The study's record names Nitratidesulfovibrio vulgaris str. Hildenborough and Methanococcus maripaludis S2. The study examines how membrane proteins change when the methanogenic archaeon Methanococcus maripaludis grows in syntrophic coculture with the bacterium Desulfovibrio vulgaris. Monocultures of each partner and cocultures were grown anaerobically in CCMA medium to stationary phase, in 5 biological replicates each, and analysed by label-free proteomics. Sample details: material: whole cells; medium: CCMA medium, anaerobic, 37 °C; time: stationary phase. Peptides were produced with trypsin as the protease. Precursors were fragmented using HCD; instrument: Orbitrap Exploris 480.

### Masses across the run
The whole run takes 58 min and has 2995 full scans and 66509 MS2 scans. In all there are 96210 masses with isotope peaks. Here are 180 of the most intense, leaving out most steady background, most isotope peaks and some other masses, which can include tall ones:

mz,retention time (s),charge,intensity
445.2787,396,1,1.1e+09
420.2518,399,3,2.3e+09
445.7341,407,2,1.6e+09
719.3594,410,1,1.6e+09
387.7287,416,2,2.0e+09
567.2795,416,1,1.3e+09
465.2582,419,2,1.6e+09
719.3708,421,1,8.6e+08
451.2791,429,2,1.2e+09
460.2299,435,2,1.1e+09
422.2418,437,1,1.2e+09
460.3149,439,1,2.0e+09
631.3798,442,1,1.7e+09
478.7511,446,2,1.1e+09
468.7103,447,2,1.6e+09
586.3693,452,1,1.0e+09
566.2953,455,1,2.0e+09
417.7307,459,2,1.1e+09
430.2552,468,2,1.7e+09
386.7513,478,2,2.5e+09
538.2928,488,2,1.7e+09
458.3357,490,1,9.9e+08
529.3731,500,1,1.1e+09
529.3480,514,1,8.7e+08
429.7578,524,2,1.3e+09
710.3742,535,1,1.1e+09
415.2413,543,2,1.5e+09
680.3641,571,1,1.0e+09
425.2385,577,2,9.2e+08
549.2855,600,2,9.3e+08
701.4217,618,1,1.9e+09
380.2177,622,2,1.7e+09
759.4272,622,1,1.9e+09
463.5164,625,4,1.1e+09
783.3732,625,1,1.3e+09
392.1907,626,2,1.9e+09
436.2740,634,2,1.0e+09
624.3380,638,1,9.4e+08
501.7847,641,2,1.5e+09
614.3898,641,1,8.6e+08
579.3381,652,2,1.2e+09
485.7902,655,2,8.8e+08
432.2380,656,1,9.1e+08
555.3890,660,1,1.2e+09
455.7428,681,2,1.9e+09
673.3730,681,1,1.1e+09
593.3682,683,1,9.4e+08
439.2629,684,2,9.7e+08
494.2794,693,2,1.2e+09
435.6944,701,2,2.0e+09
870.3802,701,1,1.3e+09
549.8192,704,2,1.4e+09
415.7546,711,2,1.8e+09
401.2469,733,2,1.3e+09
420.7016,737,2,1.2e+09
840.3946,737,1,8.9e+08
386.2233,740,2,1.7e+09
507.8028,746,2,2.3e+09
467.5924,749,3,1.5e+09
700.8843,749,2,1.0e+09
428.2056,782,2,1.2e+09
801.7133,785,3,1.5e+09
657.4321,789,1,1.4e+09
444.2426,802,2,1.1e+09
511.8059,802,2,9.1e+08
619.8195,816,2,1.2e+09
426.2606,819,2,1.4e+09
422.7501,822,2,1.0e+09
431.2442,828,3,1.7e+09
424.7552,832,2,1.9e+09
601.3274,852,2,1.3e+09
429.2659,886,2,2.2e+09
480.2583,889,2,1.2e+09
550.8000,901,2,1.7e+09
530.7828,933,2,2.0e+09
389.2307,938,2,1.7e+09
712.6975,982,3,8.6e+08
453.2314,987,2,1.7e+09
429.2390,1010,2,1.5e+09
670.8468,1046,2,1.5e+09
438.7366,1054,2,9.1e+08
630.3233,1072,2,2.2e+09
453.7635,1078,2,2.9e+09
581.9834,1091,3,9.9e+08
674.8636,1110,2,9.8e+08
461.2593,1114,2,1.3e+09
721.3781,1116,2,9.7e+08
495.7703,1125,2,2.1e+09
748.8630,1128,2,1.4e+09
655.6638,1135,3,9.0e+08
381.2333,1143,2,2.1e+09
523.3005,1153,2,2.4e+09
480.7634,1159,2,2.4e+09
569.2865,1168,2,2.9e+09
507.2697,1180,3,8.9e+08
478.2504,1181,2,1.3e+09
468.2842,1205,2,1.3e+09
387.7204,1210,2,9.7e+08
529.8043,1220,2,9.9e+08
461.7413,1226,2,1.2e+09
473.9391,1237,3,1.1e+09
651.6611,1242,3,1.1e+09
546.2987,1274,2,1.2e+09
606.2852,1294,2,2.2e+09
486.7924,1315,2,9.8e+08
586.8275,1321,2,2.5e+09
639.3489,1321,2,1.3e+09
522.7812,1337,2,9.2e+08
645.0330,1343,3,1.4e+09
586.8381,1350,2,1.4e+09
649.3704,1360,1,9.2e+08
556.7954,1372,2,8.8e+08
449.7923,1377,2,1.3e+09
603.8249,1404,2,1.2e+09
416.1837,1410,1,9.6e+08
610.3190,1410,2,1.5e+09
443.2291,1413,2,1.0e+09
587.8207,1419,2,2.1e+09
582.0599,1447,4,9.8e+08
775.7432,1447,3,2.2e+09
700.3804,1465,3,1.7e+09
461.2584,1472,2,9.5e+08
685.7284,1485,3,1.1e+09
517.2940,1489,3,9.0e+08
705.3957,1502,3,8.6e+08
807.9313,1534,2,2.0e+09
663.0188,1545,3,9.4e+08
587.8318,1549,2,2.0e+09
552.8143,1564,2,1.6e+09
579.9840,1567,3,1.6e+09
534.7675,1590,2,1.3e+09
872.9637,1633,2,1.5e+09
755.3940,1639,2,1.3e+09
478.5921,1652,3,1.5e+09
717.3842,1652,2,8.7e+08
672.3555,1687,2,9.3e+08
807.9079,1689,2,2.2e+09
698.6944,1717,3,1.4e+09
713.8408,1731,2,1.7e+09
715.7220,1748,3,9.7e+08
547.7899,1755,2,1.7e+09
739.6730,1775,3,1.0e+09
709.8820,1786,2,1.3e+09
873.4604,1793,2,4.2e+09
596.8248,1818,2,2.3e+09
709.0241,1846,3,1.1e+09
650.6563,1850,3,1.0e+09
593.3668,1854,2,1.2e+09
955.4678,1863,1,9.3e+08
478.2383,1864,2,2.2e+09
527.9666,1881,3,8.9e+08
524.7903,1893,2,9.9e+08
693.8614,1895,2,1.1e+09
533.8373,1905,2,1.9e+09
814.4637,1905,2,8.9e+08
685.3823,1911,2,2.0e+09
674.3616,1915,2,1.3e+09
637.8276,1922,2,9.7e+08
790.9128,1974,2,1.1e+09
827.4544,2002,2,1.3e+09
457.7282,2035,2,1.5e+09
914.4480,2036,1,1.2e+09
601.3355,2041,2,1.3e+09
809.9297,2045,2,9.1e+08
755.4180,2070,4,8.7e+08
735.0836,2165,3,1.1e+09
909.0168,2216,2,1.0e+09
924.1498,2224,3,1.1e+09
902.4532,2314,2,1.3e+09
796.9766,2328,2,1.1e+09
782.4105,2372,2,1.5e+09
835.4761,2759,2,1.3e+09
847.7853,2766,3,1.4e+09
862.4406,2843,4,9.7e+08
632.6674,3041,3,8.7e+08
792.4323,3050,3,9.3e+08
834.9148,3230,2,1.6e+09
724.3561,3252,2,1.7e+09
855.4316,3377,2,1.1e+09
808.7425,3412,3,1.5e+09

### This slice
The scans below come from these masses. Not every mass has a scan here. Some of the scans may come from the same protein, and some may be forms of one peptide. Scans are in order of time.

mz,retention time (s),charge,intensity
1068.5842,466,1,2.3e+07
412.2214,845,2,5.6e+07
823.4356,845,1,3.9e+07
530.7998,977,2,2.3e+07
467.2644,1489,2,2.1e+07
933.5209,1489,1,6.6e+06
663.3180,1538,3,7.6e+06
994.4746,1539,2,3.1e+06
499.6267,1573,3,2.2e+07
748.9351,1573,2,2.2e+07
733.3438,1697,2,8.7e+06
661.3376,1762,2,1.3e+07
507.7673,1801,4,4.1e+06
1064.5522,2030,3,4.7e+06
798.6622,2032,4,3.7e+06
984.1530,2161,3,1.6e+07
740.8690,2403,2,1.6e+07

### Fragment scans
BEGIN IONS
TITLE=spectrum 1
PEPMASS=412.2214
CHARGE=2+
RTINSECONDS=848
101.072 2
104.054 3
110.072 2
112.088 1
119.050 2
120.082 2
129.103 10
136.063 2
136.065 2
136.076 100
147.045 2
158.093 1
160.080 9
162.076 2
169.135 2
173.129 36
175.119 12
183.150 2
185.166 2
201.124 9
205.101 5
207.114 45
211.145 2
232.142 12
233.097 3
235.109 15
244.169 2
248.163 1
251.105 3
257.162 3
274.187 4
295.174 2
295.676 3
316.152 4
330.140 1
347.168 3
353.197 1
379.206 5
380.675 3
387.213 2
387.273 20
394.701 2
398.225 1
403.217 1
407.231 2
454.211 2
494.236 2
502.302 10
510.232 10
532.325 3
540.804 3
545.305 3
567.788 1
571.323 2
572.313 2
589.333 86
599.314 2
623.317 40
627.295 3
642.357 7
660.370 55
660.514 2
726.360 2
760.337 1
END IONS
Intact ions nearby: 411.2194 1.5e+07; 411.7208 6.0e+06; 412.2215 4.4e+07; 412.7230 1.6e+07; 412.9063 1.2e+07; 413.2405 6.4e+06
Peptide: YASDLVR
Est. probability: 0.99
Protein: Methylenetetrahydrofolate reductase (metF, Q72DD2, Nitratidesulfovibrio vulgaris)
Annotated peaks: imm(R-NH3) = 112.088, imm(Y) = 136.076, y1-NH3 = 158.093, y1 = 175.119, a2 = 207.114, b2 = 235.109, y2-NH3 = 257.162, y2 = 274.187, y5^2 = 295.174, SDL internal = 316.152, y3 = 387.273, p-H2O^2 = 403.217, y4 = 502.302, y5-H2O = 571.323, y5-NH3 = 572.313, y5 = 589.333, y6-H2O = 642.357, y6 = 660.370

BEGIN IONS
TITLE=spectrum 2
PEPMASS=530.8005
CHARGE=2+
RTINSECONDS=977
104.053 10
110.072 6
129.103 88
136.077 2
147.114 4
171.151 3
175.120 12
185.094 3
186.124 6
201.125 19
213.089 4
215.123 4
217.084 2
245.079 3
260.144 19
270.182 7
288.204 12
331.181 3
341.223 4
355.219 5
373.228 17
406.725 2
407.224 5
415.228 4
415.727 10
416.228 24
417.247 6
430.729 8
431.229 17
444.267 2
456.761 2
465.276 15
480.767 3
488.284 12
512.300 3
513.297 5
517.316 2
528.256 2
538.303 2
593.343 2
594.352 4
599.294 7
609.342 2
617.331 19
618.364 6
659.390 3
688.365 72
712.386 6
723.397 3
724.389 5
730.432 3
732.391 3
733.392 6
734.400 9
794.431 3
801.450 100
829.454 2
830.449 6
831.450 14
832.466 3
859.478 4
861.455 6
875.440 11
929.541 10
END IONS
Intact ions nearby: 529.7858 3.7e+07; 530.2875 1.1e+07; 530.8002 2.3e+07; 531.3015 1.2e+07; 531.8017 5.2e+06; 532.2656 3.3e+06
Peptide: MKIAEAIER
Est. probability: 0.99
Protein: Methylenetetrahydrofolate reductase (metF, Q72DD2, Nitratidesulfovibrio vulgaris)
Annotated peaks: imm(M) = 104.053, y1 = 175.120, b2 = 260.144, b3-H2O = 355.219, b3 = 373.228, y3 = 417.247, b4 = 444.267, y8-NH3^2 = 456.761, y8^2 = 465.276, y4 = 488.284, y5 = 617.331, y6 = 688.365, y7 = 801.450, y8 = 929.541

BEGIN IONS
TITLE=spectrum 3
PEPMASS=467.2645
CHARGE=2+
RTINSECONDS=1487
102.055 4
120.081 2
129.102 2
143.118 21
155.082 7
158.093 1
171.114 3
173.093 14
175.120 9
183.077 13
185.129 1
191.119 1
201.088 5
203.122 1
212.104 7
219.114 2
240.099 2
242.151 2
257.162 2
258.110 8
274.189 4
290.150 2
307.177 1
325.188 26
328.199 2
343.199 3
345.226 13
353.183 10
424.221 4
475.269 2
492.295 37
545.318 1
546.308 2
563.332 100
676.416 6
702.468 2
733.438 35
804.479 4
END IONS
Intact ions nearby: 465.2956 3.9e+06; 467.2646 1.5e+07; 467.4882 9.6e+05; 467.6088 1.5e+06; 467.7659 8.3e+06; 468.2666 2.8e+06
Peptide: EAGIAFAVR
Est. probability: 0.99
Protein: Methylenetetrahydrofolate reductase (metF, Q72DD2, Nitratidesulfovibrio vulgaris)
Annotated peaks: a1 = 102.055, imm(F) = 120.081, GI-CO internal = 143.118, y1-NH3 = 158.093, GI internal = 171.114, a2 = 173.093, y1 = 175.120, b2-H2O = 183.077, IA internal = 185.129, AF-CO internal = 191.119, b2 = 201.088, AF internal = 219.114, b3-H2O = 240.099, AGI internal = 242.151, y2-NH3 = 257.162, b3 = 258.110, y2 = 274.189, AFA internal = 290.150, y3-NH3 = 328.199, y3 = 345.226, b4-H2O = 353.183, b5-H2O = 424.221, y4-NH3 = 475.269, y4 = 492.295, y5-NH3 = 546.308, y5 = 563.332, y6 = 676.416, y7 = 733.438, y8 = 804.479

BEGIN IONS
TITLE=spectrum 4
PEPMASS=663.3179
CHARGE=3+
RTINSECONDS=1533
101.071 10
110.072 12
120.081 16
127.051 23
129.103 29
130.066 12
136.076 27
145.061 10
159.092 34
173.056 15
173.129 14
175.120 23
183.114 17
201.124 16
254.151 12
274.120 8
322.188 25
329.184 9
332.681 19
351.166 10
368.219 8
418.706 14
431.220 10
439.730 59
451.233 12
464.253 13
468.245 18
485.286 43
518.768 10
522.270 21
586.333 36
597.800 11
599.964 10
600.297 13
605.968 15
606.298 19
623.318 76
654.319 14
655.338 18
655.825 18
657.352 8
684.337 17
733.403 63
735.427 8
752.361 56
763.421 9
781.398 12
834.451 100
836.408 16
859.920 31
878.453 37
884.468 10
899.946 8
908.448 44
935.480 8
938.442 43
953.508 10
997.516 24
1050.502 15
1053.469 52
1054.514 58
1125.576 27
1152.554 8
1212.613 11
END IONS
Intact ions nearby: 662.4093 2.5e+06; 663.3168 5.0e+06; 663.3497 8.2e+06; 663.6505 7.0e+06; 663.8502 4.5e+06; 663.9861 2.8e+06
Peptide: GDPPRGQQVDWETAEFR
Est. probability: 0.99
Protein: Methylenetetrahydrofolate reductase (metF, Q72DD2, Nitratidesulfovibrio vulgaris)
Annotated peaks: imm(Q) = 101.071, imm(F) = 120.081, a2 = 145.061, imm(W) = 159.092, b2 = 173.056, y1 = 175.120, y2 = 322.188, b8^2 = 418.706, y3 = 451.233, b9^2 = 468.245, y4 = 522.270, y15^3 = 605.968, y15^3+i = 606.298, y5 = 623.318, y6 = 752.361, b8 = 836.408, y14^2 = 859.920, y15^2 = 908.448, b9 = 935.480, y7 = 938.442, b10 = 1050.502, y8 = 1053.469
Likely interfering peptide: LSAGYTFTPNVR, charge 2, m/z 663.35; its peaks: b2 = 201.124, b4 = 329.184, y4 = 485.286, y5 = 586.333, y6 = 733.403, y7 = 834.451, y8 = 997.516, y10 = 1125.576, y11 = 1212.613

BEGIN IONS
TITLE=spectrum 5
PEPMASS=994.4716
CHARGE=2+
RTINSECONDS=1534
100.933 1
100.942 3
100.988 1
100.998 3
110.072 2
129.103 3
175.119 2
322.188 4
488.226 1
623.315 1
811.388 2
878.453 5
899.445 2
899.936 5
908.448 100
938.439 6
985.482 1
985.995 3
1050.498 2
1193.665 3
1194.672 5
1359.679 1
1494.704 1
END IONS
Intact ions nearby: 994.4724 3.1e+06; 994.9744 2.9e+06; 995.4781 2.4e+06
Same neutral mass as scan 4, in a different charge state and at about the same time. Recurring here: that scan's b10, y1, y2, y5, y7 and y15^2.
Peptide: GDPPRGQQVDWETAEFR
Est. probability: 0.90
Protein: Methylenetetrahydrofolate reductase (metF, Q72DD2, Nitratidesulfovibrio vulgaris)
Annotated peaks: y1 = 175.119, y2 = 322.188, y5 = 623.315, y13^2 = 811.388, y15-H2O^2 = 899.445, y15-NH3^2 = 899.936, y15^2 = 908.448, y7 = 938.439, b10 = 1050.498

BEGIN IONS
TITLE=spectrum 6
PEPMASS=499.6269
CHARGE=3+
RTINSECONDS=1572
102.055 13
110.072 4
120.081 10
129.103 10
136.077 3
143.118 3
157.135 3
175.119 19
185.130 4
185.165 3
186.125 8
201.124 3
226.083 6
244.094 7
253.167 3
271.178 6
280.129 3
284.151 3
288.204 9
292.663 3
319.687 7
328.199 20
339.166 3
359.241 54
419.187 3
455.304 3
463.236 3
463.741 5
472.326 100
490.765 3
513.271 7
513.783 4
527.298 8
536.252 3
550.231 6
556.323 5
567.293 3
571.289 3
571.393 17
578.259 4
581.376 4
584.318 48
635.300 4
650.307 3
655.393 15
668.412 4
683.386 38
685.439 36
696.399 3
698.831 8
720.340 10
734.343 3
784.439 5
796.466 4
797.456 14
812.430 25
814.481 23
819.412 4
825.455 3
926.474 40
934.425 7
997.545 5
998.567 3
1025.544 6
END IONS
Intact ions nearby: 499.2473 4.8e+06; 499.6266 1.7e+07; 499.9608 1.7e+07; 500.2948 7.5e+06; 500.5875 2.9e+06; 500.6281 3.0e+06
Peptide: LREQGVENVLALR
Est. probability: 0.99
Protein: Methylenetetrahydrofolate reductase (metF, Q72DD2, Nitratidesulfovibrio vulgaris)
Annotated peaks: imm(E) = 102.055, LA-CO internal = 157.135, y1 = 175.119, LA internal = 185.130, EN-H2O internal = 226.083, EN internal = 244.094, b2-NH3 = 253.167, y2-NH3 = 271.178, b5-NH3^2 = 284.151, y2 = 288.204, b5^2 = 292.663, y3 = 359.241, y4-NH3 = 455.304, b8^2 = 463.741, y4 = 472.326, b9^2 = 513.271, b4 = 527.298, a5 = 556.323, b5-NH3 = 567.293, y5 = 571.393, b5 = 584.318, a6 = 655.393, y6-NH3 = 668.412, b6 = 683.386, y6 = 685.439, a7 = 784.439, y7-H2O = 796.466, y7-NH3 = 797.456, b7 = 812.430, y7 = 814.481, b8 = 926.474, a9 = 997.545, b9 = 1025.544

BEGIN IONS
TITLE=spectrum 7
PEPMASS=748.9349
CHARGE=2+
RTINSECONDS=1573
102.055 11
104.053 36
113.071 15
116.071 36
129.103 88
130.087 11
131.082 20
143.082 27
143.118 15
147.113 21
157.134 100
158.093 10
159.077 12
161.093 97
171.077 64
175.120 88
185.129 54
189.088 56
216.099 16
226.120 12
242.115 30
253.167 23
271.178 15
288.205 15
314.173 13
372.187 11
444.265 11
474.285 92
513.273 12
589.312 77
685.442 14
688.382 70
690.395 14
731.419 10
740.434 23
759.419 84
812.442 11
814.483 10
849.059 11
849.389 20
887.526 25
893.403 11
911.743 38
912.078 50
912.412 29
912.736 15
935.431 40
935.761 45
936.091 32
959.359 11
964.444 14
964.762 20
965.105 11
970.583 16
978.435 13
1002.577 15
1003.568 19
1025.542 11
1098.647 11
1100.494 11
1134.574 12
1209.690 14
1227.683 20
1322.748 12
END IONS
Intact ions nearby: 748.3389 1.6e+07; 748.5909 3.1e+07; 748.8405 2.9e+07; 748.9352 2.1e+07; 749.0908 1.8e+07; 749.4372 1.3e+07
The same neutral mass as scan 6, at another charge and at about the same time. The peaks in common include that scan's b7, b9, b9^2, y1, y2, y6 and y7.
Peptide: LREQGVENVLALR
Est. probability: 0.90
Protein: Methylenetetrahydrofolate reductase (metF, Q72DD2, Nitratidesulfovibrio vulgaris)
Annotated peaks: imm(E) = 102.055, y1-NH3 = 158.093, y1 = 175.120, b2-NH3 = 253.167, y2-NH3 = 271.178, y2 = 288.205, b9^2 = 513.273, y6 = 685.442, p-NH3^2 = 740.434, b7 = 812.442, y7 = 814.483, y9 = 970.583, b9 = 1025.542, y10 = 1098.647, b11 = 1209.690, y11 = 1227.683, b12 = 1322.748

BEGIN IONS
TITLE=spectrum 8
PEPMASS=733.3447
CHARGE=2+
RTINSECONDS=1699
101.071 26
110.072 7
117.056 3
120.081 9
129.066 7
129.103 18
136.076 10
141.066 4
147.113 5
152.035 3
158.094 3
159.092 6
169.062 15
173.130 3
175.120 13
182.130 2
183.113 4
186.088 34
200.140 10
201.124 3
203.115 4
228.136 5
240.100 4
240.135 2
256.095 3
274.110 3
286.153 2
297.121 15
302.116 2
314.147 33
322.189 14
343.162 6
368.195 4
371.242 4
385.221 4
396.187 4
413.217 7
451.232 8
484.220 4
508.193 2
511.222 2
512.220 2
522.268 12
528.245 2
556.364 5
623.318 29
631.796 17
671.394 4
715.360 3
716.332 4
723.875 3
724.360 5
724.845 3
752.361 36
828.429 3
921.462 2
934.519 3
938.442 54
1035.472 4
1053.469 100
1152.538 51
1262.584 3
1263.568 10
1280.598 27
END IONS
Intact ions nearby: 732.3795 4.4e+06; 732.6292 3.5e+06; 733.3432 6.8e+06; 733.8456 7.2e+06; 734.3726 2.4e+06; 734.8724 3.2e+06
Against scan 5, the neutral mass is about 522.25 Da lighter. Shared peaks include that scan's y1, y2, y5 and y7. Shifted by that mass: that scan's b10 to 528.245 (b5 here).
Peptide: GQQVDWETAEFR
Est. probability: 0.99
Protein: Methylenetetrahydrofolate reductase (metF, Q72DD2, Nitratidesulfovibrio vulgaris)
Annotated peaks: imm(Q) = 101.071, imm(F) = 120.081, a2 = 158.094, imm(W) = 159.092, b2-NH3 = 169.062, y1 = 175.120, b2 = 186.088, QV-CO internal = 200.140, QV internal = 228.136, a3 = 286.153, b3-NH3 = 297.121, DW internal = 302.116, b3 = 314.147, y2 = 322.189, QVD internal = 343.162, a4 = 385.221, b4-NH3 = 396.187, b4 = 413.217, y3 = 451.232, b5-NH3 = 511.222, y4 = 522.268, b5 = 528.245, y5 = 623.318, y10-H2O^2 = 631.796, y6 = 752.361, y7 = 938.442, y8 = 1053.469, y9 = 1152.538, y10-H2O = 1262.584, y10-NH3 = 1263.568, y10 = 1280.598

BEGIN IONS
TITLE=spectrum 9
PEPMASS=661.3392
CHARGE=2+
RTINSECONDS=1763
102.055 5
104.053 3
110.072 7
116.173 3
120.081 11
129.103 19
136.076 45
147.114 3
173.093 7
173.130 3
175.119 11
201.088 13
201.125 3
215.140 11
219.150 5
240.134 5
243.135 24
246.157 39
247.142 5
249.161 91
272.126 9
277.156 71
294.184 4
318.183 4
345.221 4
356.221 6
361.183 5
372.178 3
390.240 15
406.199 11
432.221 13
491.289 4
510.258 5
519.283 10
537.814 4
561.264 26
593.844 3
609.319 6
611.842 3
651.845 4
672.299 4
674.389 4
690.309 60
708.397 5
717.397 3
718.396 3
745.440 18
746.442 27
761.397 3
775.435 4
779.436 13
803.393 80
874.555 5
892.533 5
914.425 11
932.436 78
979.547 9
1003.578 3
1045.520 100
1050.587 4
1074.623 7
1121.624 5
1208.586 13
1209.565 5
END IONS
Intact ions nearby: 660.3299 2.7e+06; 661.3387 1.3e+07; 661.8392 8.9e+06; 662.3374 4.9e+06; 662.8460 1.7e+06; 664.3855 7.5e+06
Peptide: LYLELEEADAR
Est. probability: 0.99
Protein: Methylenetetrahydrofolate reductase (metF, Q72DD2, Nitratidesulfovibrio vulgaris)
Annotated peaks: imm(E) = 102.055, imm(Y) = 136.076, y1 = 175.119, LE-CO internal = 215.140, LE internal = 243.135, y2 = 246.157, a2 = 249.161, b2 = 277.156, LEL internal = 356.221, y3 = 361.183, ELE internal = 372.178, b3 = 390.240, YLE internal = 406.199, y4 = 432.221, a4 = 491.289, b4 = 519.283, y5 = 561.264, y6-H2O = 672.299, y6 = 690.309, y7 = 803.393, y8-H2O = 914.425, y8 = 932.436, y9 = 1045.520, y10 = 1208.586
Likely interfering peptide: AEAASIAVVTDFK, charge 2, m/z 661.36; its peaks: y1 = 147.114, b2 = 201.088, b3 = 272.126, y2 = 294.184, y4 = 510.258, y6 = 708.397, y7 = 779.436, y9 = 979.547, y10 = 1050.587, y11 = 1121.624

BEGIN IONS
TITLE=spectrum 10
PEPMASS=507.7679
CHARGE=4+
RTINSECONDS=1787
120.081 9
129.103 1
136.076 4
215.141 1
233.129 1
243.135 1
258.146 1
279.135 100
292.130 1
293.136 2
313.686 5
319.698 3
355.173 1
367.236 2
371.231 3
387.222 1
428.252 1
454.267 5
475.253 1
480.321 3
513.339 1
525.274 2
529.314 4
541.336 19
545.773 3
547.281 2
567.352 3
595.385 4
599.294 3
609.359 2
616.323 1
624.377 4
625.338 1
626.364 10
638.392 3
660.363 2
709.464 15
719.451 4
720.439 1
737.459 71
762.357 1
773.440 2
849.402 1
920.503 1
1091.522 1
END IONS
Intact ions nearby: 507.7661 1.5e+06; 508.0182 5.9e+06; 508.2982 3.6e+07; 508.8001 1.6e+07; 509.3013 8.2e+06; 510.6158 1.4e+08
Peptide: QSRPFYSLEFFPPKER
Est. probability: 0.90
Protein: Methylenetetrahydrofolate reductase (metF, Q72DD2, Nitratidesulfovibrio vulgaris)
Annotated peaks: imm(F) = 120.081, imm(Y) = 136.076, y5^2 = 313.686, b3-NH3 = 355.173, y6^2 = 387.222, y8^2 = 525.274, y4 = 529.314, b9-H2O^2 = 545.773, b5-NH3 = 599.294, b5 = 616.323, y10^2 = 625.338, y5 = 626.364, b6-NH3 = 762.357, y6 = 773.440, b7-NH3 = 849.402, y7 = 920.503, b9-NH3 = 1091.522
Likely interfering peptide: KEIGLPVPY, charge 2, m/z 508.30; its peaks: b2 = 258.146, y2 = 279.135, b3 = 371.231, b4 = 428.252, b5 = 541.336, b6 = 638.392, b7 = 737.459

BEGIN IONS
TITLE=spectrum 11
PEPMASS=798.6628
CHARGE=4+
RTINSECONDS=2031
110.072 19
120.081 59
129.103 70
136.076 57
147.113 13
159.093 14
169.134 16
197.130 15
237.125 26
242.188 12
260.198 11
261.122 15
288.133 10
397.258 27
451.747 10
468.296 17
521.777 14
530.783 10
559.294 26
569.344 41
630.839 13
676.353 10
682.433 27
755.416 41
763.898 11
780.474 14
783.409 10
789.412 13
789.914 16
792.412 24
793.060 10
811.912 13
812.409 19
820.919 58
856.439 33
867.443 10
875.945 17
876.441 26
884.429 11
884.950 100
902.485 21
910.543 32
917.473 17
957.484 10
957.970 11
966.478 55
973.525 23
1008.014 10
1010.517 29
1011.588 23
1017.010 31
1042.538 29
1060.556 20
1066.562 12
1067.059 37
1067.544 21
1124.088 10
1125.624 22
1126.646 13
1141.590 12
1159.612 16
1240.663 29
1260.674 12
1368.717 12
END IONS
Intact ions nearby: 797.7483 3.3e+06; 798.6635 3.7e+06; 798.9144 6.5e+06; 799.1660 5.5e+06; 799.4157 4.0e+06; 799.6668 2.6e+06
Peptide: LKAMDPVFASVTYGAGGGTQDNTLDITAHLK
Est. probability: 0.99
Protein: Methylenetetrahydrofolate reductase (metF, Q72DD2, Nitratidesulfovibrio vulgaris)
Annotated peaks: imm(H) = 110.072, imm(F) = 120.081, y1-H2O = 129.103, imm(Y) = 136.076, y1 = 147.113, PV-CO internal = 169.134, PV internal = 197.130, b2 = 242.188, y2 = 260.198, y3 = 397.258, b8^2 = 451.747, y4 = 468.296, b10-H2O^2 = 521.777, b10^2 = 530.783, b5 = 559.294, y5 = 569.344, b12^2 = 630.839, y12-NH3^2 = 676.353, y6 = 682.433, b7 = 755.416, y14^2 = 763.898, y15-H2O^2 = 783.409, y15^2 = 792.412, y16-H2O^2 = 811.912, y16-NH3^2 = 812.409, y16^2 = 820.919, y17^2 = 856.439, y18-H2O^2 = 875.945, y18-NH3^2 = 876.441, y18^2 = 884.950, b8 = 902.485, y8 = 910.543, y19-H2O^2 = 957.484, y19-NH3^2 = 957.970, y19^2 = 966.478, b9 = 973.525, y9 = 1011.588, y20^2 = 1017.010, b10-H2O = 1042.538, b10 = 1060.556, y10 = 1125.624, b11 = 1159.612, y11 = 1240.663, b12 = 1260.674, y12 = 1368.717

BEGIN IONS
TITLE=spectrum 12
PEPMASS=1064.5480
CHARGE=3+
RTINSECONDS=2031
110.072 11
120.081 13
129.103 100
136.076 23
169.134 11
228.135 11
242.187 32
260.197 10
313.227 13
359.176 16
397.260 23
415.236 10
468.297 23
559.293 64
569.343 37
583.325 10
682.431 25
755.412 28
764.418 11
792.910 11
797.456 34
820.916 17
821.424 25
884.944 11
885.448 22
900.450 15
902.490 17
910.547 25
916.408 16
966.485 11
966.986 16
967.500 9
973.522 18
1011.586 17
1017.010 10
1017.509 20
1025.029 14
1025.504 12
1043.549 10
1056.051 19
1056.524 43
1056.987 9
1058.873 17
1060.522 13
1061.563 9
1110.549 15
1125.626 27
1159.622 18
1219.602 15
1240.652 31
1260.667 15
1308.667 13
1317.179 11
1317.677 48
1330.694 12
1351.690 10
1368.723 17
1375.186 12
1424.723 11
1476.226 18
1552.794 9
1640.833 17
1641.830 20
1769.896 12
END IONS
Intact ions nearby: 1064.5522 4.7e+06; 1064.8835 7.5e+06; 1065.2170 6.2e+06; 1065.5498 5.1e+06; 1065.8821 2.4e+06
Same neutral mass as scan 11, at another charge and at about the same time. Shared peaks include scan 11's y9, y10, y11, y12, y16^2, y18^2, y19^2 and y20^2.
Peptide: LKAMDPVFASVTYGAGGGTQDNTLDITAHLK
Est. probability: 0.99
Protein: Methylenetetrahydrofolate reductase (metF, Q72DD2, Nitratidesulfovibrio vulgaris)
Annotated peaks: imm(H) = 110.072, imm(F) = 120.081, y1-H2O = 129.103, imm(Y) = 136.076, b2 = 242.187, y2 = 260.197, b3 = 313.227, y3 = 397.260, PVFA internal = 415.236, y4 = 468.297, b5 = 559.293, y5 = 569.343, y6 = 682.431, b7 = 755.412, y7 = 797.456, y16^2 = 820.916, y16^2+i = 821.424, y18^2 = 884.944, b8-NH3 = 885.448, b8 = 902.490, y8 = 910.547, y19^2 = 966.485, y19^2+i = 966.986, b9 = 973.522, y9 = 1011.586, y20^2 = 1017.010, y20^2+i = 1017.509, p-NH3^3 = 1058.873, y10 = 1125.626, b11 = 1159.622, y11 = 1240.652, b12 = 1260.667, y26-NH3^2 = 1308.667, y26^2 = 1317.179, y12-NH3 = 1351.690, y12 = 1368.723, y16 = 1640.833, y16+i = 1641.830

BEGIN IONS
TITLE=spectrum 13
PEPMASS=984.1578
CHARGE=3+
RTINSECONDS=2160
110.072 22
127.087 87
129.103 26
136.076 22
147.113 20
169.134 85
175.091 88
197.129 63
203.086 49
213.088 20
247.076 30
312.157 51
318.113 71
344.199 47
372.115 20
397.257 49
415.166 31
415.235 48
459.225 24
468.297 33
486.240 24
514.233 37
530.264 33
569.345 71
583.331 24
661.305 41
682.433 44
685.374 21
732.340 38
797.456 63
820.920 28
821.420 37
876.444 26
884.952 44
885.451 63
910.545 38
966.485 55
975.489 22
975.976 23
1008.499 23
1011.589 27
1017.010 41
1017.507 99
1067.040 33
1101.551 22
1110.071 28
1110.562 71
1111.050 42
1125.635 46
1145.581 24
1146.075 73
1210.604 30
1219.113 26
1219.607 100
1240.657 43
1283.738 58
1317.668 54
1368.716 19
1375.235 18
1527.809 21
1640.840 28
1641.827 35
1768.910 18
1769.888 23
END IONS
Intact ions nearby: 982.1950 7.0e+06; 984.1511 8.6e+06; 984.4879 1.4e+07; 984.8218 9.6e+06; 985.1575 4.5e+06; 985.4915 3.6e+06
Against scan 11, the neutral mass is about 241.17 Da lighter. Recurring here: that scan's y9, y10, y11, y12, y16^2, y18^2, y19^2 and y20^2. Moved by the same mass: scan 11's b7 to 514.233 (b5 here), b8 to 661.305 (b6 here), b9 to 732.340 (b7 here).
Peptide: AMDPVFASVTYGAGGGTQDNTLDITAHLK
Est. probability: 0.99
Protein: Methylenetetrahydrofolate reductase (metF, Q72DD2, Nitratidesulfovibrio vulgaris)
Annotated peaks: imm(H) = 110.072, y1-H2O = 129.103, imm(Y) = 136.076, y1 = 147.113, PV-CO internal = 169.134, a2 = 175.091, PV internal = 197.129, b2 = 203.086, DP internal = 213.088, MD internal = 247.076, DPV internal = 312.157, b3 = 318.113, PVF internal = 344.199, y3 = 397.257, b4 = 415.166, PVFA internal = 415.235, DPVF internal = 459.225, y4 = 468.297, a5 = 486.240, b5 = 514.233, y5 = 569.345, b6 = 661.305, y6 = 682.433, b7 = 732.340, y7 = 797.456, y16^2 = 820.920, y16^2+i = 821.420, y18-NH3^2 = 876.444, y18^2 = 884.952, y18^2+i = 885.451, y8 = 910.545, y19^2 = 966.485, y20-NH3^2 = 1008.499, y9 = 1011.589, y20^2 = 1017.010, y22-NH3^2 = 1101.551, y22^2 = 1110.071, y10 = 1125.635, y23^2 = 1145.581, y24-NH3^2 = 1210.604, y24^2 = 1219.113, y11 = 1240.657, y12 = 1368.716, y16 = 1640.840, y18 = 1768.910

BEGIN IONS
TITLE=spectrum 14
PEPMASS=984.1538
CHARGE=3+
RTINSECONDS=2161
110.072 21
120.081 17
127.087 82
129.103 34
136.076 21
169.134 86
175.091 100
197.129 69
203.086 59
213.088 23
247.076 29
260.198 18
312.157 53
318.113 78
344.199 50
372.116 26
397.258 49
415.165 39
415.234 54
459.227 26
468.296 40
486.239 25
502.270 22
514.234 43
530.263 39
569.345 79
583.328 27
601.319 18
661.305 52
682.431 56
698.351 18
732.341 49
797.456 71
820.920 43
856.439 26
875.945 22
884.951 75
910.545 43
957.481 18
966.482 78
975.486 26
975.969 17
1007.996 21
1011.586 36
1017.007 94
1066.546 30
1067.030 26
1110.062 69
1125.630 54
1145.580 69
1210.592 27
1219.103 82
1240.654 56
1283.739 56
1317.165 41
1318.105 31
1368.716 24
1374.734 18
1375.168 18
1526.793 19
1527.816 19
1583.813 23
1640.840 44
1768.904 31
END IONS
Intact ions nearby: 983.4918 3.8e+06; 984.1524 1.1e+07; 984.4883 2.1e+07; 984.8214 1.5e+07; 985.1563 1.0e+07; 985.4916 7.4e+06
Same precursor as scan 13 and at about the same time. The peaks in common include scan 13's y16^2, y18, y18^2, y19^2, y20^2, y22^2, y23^2 and y24^2.
Peptide: AMDPVFASVTYGAGGGTQDNTLDITAHLK
Est. probability: 0.99
Protein: Methylenetetrahydrofolate reductase (metF, Q72DD2, Nitratidesulfovibrio vulgaris)
Annotated peaks: imm(H) = 110.072, imm(F) = 120.081, y1-H2O = 129.103, imm(Y) = 136.076, PV-CO internal = 169.134, a2 = 175.091, PV internal = 197.129, b2 = 203.086, DP internal = 213.088, MD internal = 247.076, y2 = 260.198, DPV internal = 312.157, b3 = 318.113, PVF internal = 344.199, y3 = 397.258, b4 = 415.165, PVFA internal = 415.234, DPVF internal = 459.227, y4 = 468.296, a5 = 486.239, PVFAS internal = 502.270, b5 = 514.234, y5 = 569.345, b6 = 661.305, y6 = 682.431, b7 = 732.341, y7 = 797.456, y16^2 = 820.920, y17^2 = 856.439, y18-H2O^2 = 875.945, y18^2 = 884.951, y8 = 910.545, y19-H2O^2 = 957.481, y19^2 = 966.482, y20-H2O^2 = 1007.996, y9 = 1011.586, y20^2 = 1017.007, y21^2 = 1066.546, y22^2 = 1110.062, y10 = 1125.630, y23^2 = 1145.580, y24-NH3^2 = 1210.592, y24^2 = 1219.103, y11 = 1240.654, y26^2 = 1317.165, y12 = 1368.716, y14 = 1526.793, y15 = 1583.813, y16 = 1640.840, y18 = 1768.904

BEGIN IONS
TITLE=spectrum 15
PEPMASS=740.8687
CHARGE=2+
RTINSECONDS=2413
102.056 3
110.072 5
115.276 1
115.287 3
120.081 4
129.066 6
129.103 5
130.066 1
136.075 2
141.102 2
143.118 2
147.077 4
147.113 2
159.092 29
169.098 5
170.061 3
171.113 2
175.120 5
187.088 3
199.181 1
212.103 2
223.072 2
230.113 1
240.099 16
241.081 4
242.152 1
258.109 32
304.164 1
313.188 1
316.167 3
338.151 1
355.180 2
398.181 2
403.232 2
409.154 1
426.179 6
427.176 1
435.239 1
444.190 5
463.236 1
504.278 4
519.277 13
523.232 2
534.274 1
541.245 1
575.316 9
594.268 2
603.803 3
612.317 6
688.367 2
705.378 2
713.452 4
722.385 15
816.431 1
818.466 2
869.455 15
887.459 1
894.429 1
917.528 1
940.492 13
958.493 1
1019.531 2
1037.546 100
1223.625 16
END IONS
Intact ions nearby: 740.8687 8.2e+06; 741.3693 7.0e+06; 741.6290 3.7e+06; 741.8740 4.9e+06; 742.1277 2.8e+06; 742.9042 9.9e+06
Peptide: EQWPAFFATVER
Est. probability: 0.99
Protein: Methylenetetrahydrofolate reductase (metF, Q72DD2, Nitratidesulfovibrio vulgaris)
Annotated peaks: a1 = 102.056, imm(F) = 120.081, PA-CO internal = 141.102, imm(W) = 159.092, PA internal = 169.098, y1 = 175.120, a2 = 230.113, b2-H2O = 240.099, b2-NH3 = 241.081, b2 = 258.109, y2 = 304.164, PAF internal = 316.167, WPA internal = 355.180, y3 = 403.232, b3-H2O = 426.179, b3 = 444.190, PAFF internal = 463.236, y4 = 504.278, y9^2 = 519.277, b4-H2O = 523.232, PAFFA internal = 534.274, b4 = 541.245, y5 = 575.316, b5-H2O = 594.268, y10-NH3^2 = 603.803, y10^2 = 612.317, y6 = 722.385, y7 = 869.455, y8 = 940.492, y9-H2O = 1019.531, y9 = 1037.546, y10 = 1223.625

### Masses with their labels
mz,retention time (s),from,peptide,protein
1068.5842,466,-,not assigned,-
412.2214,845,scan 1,YASDLVR,metF
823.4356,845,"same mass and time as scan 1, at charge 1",YASDLVR,metF
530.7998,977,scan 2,MKIAEAIER,metF
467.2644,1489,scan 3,EAGIAFAVR,metF
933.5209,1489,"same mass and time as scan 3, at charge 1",EAGIAFAVR,metF
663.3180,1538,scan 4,GDPPRGQQVDWETAEFR,metF
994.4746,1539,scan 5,GDPPRGQQVDWETAEFR,metF
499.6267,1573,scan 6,LREQGVENVLALR,metF
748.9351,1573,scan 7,LREQGVENVLALR,metF
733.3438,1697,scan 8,GQQVDWETAEFR,metF
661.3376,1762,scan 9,LYLELEEADAR,metF
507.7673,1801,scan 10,QSRPFYSLEFFPPKER,metF
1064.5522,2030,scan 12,LKAMDPVFASVTYGAGGGTQDNTLDITAHLK,metF
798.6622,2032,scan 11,LKAMDPVFASVTYGAGGGTQDNTLDITAHLK,metF
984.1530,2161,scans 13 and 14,AMDPVFASVTYGAGGGTQDNTLDITAHLK,metF
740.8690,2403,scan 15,EQWPAFFATVER,metF

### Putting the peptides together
- Scans 1, 2, 3, 4, 5, 6, 7, 8, 9, 10, 11, 12, 13, 14 and 15: 11 peptides of Methylenetetrahydrofolate reductase (metF, Q72DD2, Nitratidesulfovibrio vulgaris). These scans cover residues 1-68, 96-132, 231-241 and 249-257 of its 291 residues.